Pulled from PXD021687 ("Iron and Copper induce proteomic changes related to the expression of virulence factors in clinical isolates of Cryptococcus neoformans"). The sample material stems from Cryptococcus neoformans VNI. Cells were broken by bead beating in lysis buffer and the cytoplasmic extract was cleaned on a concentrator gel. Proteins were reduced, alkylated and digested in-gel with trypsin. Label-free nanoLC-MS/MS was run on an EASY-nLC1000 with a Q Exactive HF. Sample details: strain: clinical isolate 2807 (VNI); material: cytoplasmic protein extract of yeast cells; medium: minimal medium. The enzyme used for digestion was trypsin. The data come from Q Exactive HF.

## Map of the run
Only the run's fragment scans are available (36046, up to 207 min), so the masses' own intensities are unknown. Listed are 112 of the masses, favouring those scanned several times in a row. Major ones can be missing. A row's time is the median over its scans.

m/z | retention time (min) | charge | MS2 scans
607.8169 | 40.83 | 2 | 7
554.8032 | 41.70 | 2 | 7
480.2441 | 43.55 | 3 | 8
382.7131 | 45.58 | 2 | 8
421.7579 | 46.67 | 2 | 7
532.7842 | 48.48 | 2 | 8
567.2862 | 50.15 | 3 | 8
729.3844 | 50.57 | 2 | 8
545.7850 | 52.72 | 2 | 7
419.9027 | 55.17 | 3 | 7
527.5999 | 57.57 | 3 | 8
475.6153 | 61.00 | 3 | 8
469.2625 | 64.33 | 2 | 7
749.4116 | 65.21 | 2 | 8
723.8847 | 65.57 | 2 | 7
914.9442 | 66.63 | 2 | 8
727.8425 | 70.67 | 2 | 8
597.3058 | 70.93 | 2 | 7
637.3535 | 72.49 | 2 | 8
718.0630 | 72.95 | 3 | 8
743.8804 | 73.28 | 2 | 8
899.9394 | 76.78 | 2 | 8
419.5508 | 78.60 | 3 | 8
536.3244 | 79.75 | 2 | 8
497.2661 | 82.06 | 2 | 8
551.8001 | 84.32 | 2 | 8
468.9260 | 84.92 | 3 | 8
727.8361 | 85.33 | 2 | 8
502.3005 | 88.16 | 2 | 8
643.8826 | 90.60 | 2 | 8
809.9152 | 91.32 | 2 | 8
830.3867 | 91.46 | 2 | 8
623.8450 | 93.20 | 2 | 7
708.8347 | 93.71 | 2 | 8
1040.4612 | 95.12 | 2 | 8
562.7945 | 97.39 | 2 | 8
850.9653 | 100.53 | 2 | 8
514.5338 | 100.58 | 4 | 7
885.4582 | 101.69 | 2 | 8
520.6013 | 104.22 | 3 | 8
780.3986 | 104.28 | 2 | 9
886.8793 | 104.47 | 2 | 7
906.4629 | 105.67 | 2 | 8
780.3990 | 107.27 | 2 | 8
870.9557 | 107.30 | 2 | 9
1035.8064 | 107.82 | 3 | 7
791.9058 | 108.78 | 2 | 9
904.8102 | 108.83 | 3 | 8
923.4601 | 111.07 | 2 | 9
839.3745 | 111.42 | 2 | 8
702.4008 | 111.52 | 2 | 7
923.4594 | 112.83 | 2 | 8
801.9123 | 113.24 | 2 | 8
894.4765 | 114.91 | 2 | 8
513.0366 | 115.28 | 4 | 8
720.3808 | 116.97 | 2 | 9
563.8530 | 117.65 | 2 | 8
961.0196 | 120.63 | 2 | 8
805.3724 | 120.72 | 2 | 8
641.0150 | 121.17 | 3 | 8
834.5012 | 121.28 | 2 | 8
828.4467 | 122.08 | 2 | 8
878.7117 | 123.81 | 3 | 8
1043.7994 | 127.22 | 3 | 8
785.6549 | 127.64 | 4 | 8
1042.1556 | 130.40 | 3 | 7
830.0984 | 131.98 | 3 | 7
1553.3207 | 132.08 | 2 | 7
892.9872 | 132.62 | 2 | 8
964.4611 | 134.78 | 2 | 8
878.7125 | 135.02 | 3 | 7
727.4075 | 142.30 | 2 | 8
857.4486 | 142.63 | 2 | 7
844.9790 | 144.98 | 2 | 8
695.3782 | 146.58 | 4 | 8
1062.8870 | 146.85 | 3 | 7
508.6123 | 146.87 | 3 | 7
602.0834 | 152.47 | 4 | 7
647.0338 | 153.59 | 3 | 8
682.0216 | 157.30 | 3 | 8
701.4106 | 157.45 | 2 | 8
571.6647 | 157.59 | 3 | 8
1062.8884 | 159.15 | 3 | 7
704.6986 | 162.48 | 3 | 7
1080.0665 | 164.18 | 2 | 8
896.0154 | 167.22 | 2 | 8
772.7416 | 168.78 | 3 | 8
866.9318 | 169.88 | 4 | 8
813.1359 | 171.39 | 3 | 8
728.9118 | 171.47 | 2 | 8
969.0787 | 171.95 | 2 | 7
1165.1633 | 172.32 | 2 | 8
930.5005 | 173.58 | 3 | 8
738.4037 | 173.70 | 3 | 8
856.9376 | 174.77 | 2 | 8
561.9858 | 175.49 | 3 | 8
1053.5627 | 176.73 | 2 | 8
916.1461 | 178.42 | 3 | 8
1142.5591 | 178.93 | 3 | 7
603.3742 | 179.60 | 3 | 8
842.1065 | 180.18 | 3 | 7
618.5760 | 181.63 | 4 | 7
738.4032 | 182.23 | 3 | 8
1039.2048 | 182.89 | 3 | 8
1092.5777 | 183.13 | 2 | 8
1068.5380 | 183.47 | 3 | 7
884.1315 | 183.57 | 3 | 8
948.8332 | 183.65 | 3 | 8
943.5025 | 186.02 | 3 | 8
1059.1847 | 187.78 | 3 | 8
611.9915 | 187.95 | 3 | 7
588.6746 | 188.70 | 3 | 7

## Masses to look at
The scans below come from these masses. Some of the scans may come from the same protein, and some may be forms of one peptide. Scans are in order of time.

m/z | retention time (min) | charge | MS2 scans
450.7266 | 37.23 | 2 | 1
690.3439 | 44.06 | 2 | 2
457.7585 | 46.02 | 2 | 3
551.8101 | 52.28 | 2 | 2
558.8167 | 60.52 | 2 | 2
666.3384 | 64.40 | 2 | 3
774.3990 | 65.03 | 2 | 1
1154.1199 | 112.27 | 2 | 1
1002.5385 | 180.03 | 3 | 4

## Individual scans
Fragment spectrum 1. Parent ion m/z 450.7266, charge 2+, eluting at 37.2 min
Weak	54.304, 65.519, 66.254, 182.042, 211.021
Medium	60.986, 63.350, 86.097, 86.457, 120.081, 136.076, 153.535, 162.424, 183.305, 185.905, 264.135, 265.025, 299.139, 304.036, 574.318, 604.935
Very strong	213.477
Possible peptides:
1. YYAGLADK (prob. 0.60)
From: Aldehyde dehydrogenase (NAD ) (CNAG_05113, J9VJJ3), if the peptide is right
Assignments:
y6: 574.318
a2: 299.139
imm L/I: 86.097
imm Y: 136.076

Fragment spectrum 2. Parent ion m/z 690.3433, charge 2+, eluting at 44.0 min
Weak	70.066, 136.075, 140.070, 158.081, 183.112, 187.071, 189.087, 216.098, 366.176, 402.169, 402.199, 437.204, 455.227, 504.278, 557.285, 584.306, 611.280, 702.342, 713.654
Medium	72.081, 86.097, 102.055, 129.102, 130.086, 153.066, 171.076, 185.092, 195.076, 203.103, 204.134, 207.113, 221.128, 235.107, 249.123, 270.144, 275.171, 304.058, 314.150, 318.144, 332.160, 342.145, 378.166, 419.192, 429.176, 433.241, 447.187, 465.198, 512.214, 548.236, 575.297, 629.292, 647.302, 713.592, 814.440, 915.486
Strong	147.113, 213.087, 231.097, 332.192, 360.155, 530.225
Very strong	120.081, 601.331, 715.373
Possible peptides:
1. ETFSTVNPATGQK (prob. 0.99)
From: Aldehyde dehydrogenase (NAD ) (CNAG_05113, J9VJJ3)
Assignments:
y1: 147.113
y2: 275.171
y3: 332.192
y4: 433.241
y5: 504.278
y6: 601.331
y7: 715.373
y8: 814.440
y9: 915.486
y11 2+: 575.297
b2: 231.097
b3: 378.166
b4: 465.198
y1-H2O: 129.102
y1-NH3: 130.086
y6-NH3: 584.306
b2-H2O: 213.087
b3-H2O: 360.155
b4-H2O: 447.187
b5-H2O: 548.236
b6-H2O: 647.302
a1: 102.055
a2: 203.103
a4: 437.204
internal ST-H2O: 171.076
internal ST: 189.087
internal FS-CO: 207.113
internal TF-CO: 221.128
internal FS: 235.107
internal TF: 249.123
internal PAT: 270.144
internal STVN: 402.199
internal PATGQ: 455.227
imm P: 70.066
imm V: 72.081
imm F: 120.081

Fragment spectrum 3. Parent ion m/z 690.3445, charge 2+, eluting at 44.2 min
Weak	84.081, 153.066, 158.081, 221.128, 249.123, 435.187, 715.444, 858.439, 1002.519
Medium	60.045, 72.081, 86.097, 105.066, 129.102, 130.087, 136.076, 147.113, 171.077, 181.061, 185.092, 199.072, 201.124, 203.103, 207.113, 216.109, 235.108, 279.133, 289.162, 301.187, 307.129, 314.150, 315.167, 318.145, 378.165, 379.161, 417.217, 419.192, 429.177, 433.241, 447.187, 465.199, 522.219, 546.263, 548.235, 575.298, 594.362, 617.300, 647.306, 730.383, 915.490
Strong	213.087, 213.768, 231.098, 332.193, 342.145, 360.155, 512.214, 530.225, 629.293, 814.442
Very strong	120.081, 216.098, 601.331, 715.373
The same precursor as scan 2 and at about the same time. The peaks in common include scan 2's y1, y3, y4, y6, y7, y8, y9 and y11 2+.
Possible peptides:
1. ETFSTVNPATGQK (prob. 0.99)
From: Aldehyde dehydrogenase (NAD ) (CNAG_05113, J9VJJ3)
Assignments:
y1: 147.113
y3: 332.193
y4: 433.241
y6: 601.331
y7: 715.373
y8: 814.442
y9: 915.490
y10: 1002.519
y11 2+: 575.298
b2: 231.098
b3: 378.165
b4: 465.199
y1-H2O: 129.102
y1-NH3: 130.087
y3-NH3: 315.167
b2-H2O: 213.087
b3-H2O: 360.155
b4-H2O: 447.187
b5-H2O: 548.235
b6-H2O: 647.306
a2: 203.103
internal TV: 201.124
internal FS-CO: 207.113
internal TF-CO: 221.128
internal FS: 235.108
internal TF: 249.123
imm S: 60.045
imm V: 72.081
imm K-NH3: 84.081
imm F: 120.081

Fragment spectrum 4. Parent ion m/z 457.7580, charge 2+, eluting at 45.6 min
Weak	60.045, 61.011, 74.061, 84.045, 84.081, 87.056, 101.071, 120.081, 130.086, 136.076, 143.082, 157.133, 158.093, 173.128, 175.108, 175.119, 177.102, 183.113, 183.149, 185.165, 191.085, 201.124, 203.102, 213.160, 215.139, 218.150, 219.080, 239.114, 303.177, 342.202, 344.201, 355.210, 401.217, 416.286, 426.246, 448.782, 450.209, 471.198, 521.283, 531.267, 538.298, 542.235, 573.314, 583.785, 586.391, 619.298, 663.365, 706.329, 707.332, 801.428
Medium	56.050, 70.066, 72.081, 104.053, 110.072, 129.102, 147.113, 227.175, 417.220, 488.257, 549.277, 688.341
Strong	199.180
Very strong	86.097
Possible peptides:
1. LLDFAHAK (prob. 0.99)
From: Aldehyde dehydrogenase (NAD ) (CNAG_05113, J9VJJ3)
Assignments:
y1: 147.113
y2: 218.150
y3: 355.210
y4: 426.246
y5: 573.314
y6: 688.341
y7: 801.428
y7 2+: 401.217
b2: 227.175
b3: 342.202
y1-H2O: 129.102
y1-NH3: 130.086
y2-NH3: 201.124
a2: 199.180
internal DFAH: 471.198
imm K-NH3: 84.081
imm L/I: 86.097
imm H: 110.072
imm F: 120.081
Likely also present: HTGPGVLSMANAGR/3 at m/z 456.57, with y1 175.119, b2 239.114, y3 303.177, y4 417.220, b5 450.209, y5 488.257, b6 549.277, y6 619.298, y7 706.329

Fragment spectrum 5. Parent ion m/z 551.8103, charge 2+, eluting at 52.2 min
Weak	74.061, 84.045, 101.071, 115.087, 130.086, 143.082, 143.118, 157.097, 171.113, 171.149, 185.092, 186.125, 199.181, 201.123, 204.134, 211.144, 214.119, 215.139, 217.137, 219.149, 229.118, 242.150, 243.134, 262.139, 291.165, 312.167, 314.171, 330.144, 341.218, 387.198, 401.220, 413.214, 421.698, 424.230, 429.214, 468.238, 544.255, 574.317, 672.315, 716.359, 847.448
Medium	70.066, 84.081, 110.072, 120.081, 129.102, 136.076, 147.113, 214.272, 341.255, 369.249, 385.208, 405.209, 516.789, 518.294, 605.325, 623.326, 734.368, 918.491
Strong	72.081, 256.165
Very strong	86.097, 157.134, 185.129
Possible peptides:
1. LAALESINSGK (prob. 0.99)
From: Aldehyde dehydrogenase (NAD ) (CNAG_05113, J9VJJ3)
Assignments:
y1: 147.113
y2: 204.134
y3: 291.165
y4: 405.209
y5: 518.294
y6: 605.325
y7: 734.368
y8: 847.448
y8 2+: 424.230
y9: 918.491
b2: 185.129
b3: 256.165
b4: 369.249
y1-H2O: 129.102
y1-NH3: 130.086
y2-H2O: 186.125
y4-H2O: 387.198
y7-H2O: 716.359
a2: 157.134
a4: 341.255
internal AA-CO: 115.087
internal AA: 143.082
internal SI: 201.123
internal LE-CO: 215.139
internal LE: 243.134
internal ALE: 314.171
internal AALE: 385.208
imm E-H2O: 84.045
imm K-NH3: 84.081
imm L/I: 86.097

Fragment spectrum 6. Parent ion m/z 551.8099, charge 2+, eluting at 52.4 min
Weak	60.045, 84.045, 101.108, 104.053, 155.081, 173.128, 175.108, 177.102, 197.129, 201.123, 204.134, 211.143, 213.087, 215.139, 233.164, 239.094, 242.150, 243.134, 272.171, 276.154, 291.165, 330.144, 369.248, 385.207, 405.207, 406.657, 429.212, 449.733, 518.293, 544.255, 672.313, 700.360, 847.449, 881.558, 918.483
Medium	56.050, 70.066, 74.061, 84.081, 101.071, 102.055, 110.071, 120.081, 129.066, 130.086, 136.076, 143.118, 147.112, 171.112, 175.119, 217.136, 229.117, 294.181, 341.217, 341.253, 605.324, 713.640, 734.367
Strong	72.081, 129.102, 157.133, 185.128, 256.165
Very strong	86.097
Same precursor as scan 5 and at about the same time. Recurring here: scan 5's y2, y3, y4, y5, y6, y7, y8 and y9.
Possible peptides:
1. LAALESINSGK (prob. 0.99)
From: Aldehyde dehydrogenase (NAD ) (CNAG_05113, J9VJJ3)
Assignments:
y1: 147.112
y2: 204.134
y3: 291.165
y4: 405.207
y5: 518.293
y6: 605.324
y7: 734.367
y8: 847.449
y9: 918.483
b2: 185.128
b3: 256.165
b4: 369.248
y1-H2O: 129.102
y1-NH3: 130.086
a2: 157.133
a4: 341.253
internal SI-CO: 173.128
internal SI: 201.123
internal LE-CO: 215.139
internal LE: 243.134
internal AALE: 385.207
imm S: 60.045
imm E-H2O: 84.045
imm K-NH3: 84.081
imm L/I: 86.097
imm K: 101.108
imm E: 102.055

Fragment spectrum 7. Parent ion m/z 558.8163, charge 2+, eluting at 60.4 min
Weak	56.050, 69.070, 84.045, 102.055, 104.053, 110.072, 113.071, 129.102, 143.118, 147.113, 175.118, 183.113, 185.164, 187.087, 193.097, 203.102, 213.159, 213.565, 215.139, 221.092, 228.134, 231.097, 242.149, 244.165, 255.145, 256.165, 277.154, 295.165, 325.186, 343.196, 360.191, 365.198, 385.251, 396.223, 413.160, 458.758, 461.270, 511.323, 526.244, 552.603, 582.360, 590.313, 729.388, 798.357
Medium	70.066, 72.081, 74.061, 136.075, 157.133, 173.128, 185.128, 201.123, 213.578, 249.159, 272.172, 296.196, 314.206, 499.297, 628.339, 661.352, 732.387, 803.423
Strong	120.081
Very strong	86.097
Possible peptides:
1. ISIAAAESNLK (prob. 0.99)
From: Aldehyde dehydrogenase (NAD ) (CNAG_05113, J9VJJ3)
Assignments:
y1: 147.113
y4: 461.270
y5: 590.313
y6: 661.352
y7: 732.387
y8: 803.423
y9 2+: 458.758
b2: 201.123
b3: 314.206
y1-H2O: 129.102
b2-H2O: 183.113
b3-H2O: 296.196
a2: 173.128
internal IA-CO: 157.133
internal IA: 185.128
internal NL: 228.134
internal IAA: 256.165
internal SIAA: 343.196
imm E-H2O: 84.045
imm L/I: 86.097
imm E: 102.055
Likely also present: GMSHITGGGFTENIPR/3 at m/z 558.61, with y1 175.118, y2 272.172, b4 413.160, y4 499.297, b5 526.244, y5 628.339, y6 729.388, b9 798.357

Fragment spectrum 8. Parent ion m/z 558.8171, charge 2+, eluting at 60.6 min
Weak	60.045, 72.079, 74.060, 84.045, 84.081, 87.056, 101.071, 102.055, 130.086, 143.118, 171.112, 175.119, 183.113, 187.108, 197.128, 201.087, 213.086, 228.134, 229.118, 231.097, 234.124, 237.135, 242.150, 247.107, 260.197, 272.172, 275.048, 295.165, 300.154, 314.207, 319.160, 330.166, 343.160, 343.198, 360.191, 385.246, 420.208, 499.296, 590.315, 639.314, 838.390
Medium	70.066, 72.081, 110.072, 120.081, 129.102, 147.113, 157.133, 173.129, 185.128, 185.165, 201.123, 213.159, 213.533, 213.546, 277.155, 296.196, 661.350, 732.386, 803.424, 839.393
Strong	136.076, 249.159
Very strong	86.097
Same precursor as scan 7 and at about the same time. Shared peaks include scan 7's b2, b3, y1, y5, y6, y7 and y8.
Possible peptides:
1. ISIAAAESNLK (prob. 0.99)
From: Aldehyde dehydrogenase (NAD ) (CNAG_05113, J9VJJ3)
Assignments:
y1: 147.113
y2: 260.197
y5: 590.315
y6: 661.350
y7: 732.386
y8: 803.424
b2: 201.123
b3: 314.207
b4: 385.246
y1-H2O: 129.102
y1-NH3: 130.086
b2-H2O: 183.113
b3-H2O: 296.196
a2: 173.129
internal AAAE: 343.160
internal SIAA: 343.198
imm S: 60.045
imm E-H2O: 84.045
imm K-NH3: 84.081
imm L/I: 86.097
imm N: 87.056
imm E: 102.055

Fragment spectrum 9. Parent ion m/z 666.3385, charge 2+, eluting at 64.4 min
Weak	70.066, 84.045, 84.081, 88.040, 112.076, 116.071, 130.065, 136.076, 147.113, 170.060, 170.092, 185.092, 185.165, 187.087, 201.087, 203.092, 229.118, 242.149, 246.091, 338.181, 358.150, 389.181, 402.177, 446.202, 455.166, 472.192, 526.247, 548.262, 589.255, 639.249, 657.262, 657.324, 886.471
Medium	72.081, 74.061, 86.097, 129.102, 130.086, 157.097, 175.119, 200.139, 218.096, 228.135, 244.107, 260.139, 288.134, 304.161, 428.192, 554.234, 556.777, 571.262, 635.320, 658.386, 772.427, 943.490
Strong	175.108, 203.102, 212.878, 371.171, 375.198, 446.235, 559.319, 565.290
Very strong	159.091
Possible peptides:
1. TTWGNNVLAAER (prob. 0.99)
From: Aldehyde dehydrogenase (NAD ) (CNAG_05113, J9VJJ3)
Assignments:
y1: 175.119
y2: 304.161
y3: 375.198
y4: 446.235
y5: 559.319
y6: 658.386
y7: 772.427
y8: 886.471
y9: 943.490
y10 2+: 565.290
b2: 203.102
b3: 389.181
b4: 446.202
y10-NH3 2+: 556.777
b2-H2O: 185.092
b3-H2O: 371.171
b4-H2O: 428.192
b6-NH3: 657.262
a1: 74.061
a2: 175.108
internal AE: 201.087
internal WG: 244.107
internal TW-CO: 260.139
internal TW: 288.134
internal WGN: 358.150
internal WGNN: 472.192
imm V: 72.081
imm E-H2O: 84.045
imm L/I: 86.097
imm W: 159.091

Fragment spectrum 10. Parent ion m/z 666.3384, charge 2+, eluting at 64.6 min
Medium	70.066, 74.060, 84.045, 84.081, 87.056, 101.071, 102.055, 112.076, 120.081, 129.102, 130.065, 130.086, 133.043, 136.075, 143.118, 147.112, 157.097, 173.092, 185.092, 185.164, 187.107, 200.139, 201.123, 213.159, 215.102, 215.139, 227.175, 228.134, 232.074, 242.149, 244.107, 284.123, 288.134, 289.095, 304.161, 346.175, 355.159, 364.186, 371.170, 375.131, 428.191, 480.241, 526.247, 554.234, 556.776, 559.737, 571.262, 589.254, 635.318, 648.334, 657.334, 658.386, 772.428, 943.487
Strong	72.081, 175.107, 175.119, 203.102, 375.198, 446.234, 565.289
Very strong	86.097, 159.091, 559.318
The same precursor as scan 9 and at about the same time. Recurring here: that scan's y2, y3, y4, y5, y6, y7, y9 and y10 2+.
Possible peptides:
1. TTWGNNVLAAER (prob. 0.99)
From: Aldehyde dehydrogenase (NAD ) (CNAG_05113, J9VJJ3)
Assignments:
y1: 175.119
y2: 304.161
y3: 375.198
y4: 446.234
y5: 559.318
y6: 658.386
y7: 772.428
y9: 943.487
y10 2+: 565.289
b2: 203.102
y10-NH3 2+: 556.776
b2-H2O: 185.092
b3-H2O: 371.170
b4-H2O: 428.191
a1: 74.060
a2: 175.107
precursor-H2O 2+: 657.334
internal VL-CO: 185.164
internal VL: 213.159
internal WG: 244.107
internal TW: 288.134
imm V: 72.081
imm E-H2O: 84.045
imm L/I: 86.097
imm N: 87.056
imm E: 102.055
imm W: 159.091

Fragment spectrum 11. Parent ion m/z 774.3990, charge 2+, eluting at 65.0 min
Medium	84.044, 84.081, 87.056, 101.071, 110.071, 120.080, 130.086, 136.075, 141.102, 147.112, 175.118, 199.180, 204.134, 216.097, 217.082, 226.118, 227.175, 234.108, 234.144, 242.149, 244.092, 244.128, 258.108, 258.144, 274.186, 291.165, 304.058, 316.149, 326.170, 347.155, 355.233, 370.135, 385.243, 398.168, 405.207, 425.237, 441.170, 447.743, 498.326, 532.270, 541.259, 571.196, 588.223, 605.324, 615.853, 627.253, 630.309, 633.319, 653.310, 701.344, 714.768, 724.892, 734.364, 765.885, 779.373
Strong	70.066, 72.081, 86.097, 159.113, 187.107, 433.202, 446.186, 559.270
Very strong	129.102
Compared with scan 5, the neutral mass is about 445.18 Da heavier. Recurring here: that scan's y1, y2, y3, y4, y6 and y7. Moved by the same mass: that scan's b2 to 630.309 (b6 here), b3 to 701.344 (b7 here).
Possible peptides:
1. DSDKLAALESINSGK (prob. 0.99)
From: Aldehyde dehydrogenase (NAD ) (CNAG_05113, J9VJJ3)
Assignments:
y1: 147.112
y2: 204.134
y3: 291.165
y4: 405.207
y6: 605.324
y7: 734.364
y12 2+: 615.853
b4: 446.186
b5: 559.270
b6: 630.309
b7: 701.344
y1-H2O: 129.102
y1-NH3: 130.086
y2-NH3: 187.107
b5-H2O: 541.259
precursor-NH3 2+: 765.885
imm E-H2O: 84.044
imm K-NH3: 84.081
imm L/I: 86.097
imm N: 87.056
Likely also present: SVASSDQELTVEER/2 at m/z 775.37, with y1 175.118, b3 258.144, y3 433.202, y4 532.270, y5 633.319

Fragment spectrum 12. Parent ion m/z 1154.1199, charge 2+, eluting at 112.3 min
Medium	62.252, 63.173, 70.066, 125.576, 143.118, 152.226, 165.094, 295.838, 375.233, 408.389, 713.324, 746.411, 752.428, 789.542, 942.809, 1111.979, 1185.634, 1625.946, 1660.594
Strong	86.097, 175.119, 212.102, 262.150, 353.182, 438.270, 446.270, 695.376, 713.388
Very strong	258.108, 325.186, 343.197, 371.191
Possible peptides:
1. EAGIPAGVINTVPGLGATAGDAISR (prob. 0.90)
From: Aldehyde dehydrogenase (NAD ) (CNAG_05113, J9VJJ3)
Assignments:
y1: 175.119
y2: 262.150
y3: 375.233
y4: 446.270
b3: 258.108
b4: 371.191
b8: 695.376
b4-H2O: 353.182
a4: 343.197
internal PAGV: 325.186
internal PAGVI: 438.270
imm P: 70.066
imm L/I: 86.097

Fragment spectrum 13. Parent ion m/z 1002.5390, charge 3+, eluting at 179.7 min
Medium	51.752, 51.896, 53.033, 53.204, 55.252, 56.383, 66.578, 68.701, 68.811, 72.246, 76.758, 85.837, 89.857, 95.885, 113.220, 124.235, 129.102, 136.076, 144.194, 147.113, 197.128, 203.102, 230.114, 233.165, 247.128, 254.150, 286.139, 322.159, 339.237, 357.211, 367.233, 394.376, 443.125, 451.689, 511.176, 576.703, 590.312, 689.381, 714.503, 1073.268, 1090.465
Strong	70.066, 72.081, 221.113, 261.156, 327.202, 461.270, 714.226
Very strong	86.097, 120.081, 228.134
Possible peptides:
1. LNVPPLGEVEVPVGLFINNEWVESINK (prob. 0.90)
From: Aldehyde dehydrogenase (NAD ) (CNAG_05113, J9VJJ3)
Assignments:
y1: 147.113
y2: 261.156
y4: 461.270
y5: 590.312
y6: 689.381
b2: 228.134
b3: 327.202
y1-H2O: 129.102
y3-NH3: 357.211
internal VP: 197.128
internal PVG: 254.150
internal GEV: 286.139
internal PVGL: 367.233
imm P: 70.066
imm V: 72.081
imm L/I: 86.097
imm F: 120.081

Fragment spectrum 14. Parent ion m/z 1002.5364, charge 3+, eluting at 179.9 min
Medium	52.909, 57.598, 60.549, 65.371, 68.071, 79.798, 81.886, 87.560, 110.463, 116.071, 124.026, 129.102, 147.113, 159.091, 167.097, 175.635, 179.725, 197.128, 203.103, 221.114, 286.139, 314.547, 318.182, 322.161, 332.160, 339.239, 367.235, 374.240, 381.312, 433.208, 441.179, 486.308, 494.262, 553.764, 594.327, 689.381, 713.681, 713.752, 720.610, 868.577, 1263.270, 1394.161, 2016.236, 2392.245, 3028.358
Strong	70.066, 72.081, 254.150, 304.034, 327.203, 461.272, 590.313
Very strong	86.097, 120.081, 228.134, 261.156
The same precursor as scan 13 and at about the same time. Shared peaks include scan 13's b2, b3, y1, y2, y4, y5 and y6.
Possible peptides:
1. LNVPPLGEVEVPVGLFINNEWVESINK (prob. 0.90)
From: Aldehyde dehydrogenase (NAD ) (CNAG_05113, J9VJJ3)
Assignments:
y1: 147.113
y2: 261.156
y3: 374.240
y4: 461.272
y5: 590.313
y6: 689.381
b2: 228.134
b3: 327.203
y1-H2O: 129.102
internal VP: 197.128
internal PVG: 254.150
internal GEV: 286.139
internal GLF: 318.182
internal PVGL: 367.235
internal PPLGE: 494.262
imm P: 70.066
imm V: 72.081
imm L/I: 86.097
imm F: 120.081
imm W: 159.091

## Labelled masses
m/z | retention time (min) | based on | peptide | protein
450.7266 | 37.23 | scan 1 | YYAGLADK (uncertain) | Aldehyde dehydrogenase (NAD ) (J9VJJ3), if the peptide is right
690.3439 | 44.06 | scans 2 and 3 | ETFSTVNPATGQK | Aldehyde dehydrogenase (NAD ) (J9VJJ3)
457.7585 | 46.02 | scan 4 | LLDFAHAK | Aldehyde dehydrogenase (NAD ) (J9VJJ3)
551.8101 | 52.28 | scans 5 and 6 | LAALESINSGK | Aldehyde dehydrogenase (NAD ) (J9VJJ3)
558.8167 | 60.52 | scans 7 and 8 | ISIAAAESNLK | Aldehyde dehydrogenase (NAD ) (J9VJJ3)
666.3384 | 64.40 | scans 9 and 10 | TTWGNNVLAAER | Aldehyde dehydrogenase (NAD ) (J9VJJ3)
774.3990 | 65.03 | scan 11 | DSDKLAALESINSGK | Aldehyde dehydrogenase (NAD ) (J9VJJ3)
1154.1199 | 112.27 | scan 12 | EAGIPAGVINTVPGLGATAGDAISR | Aldehyde dehydrogenase (NAD ) (J9VJJ3)
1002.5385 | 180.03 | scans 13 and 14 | LNVPPLGEVEVPVGLFINNEWVESINK | Aldehyde dehydrogenase (NAD ) (J9VJJ3)

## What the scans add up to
- Scans 2, 3, 4, 5, 6, 7, 8, 9, 10, 11, 12, 13 and 14: 8 peptides of Aldehyde dehydrogenase (NAD ) (CNAG_05113, J9VJJ3). These scans cover residues 27-74, 91-102, 116-130, 229-253 and 272-282 of its 524 residues. Scan 1 may belong here too.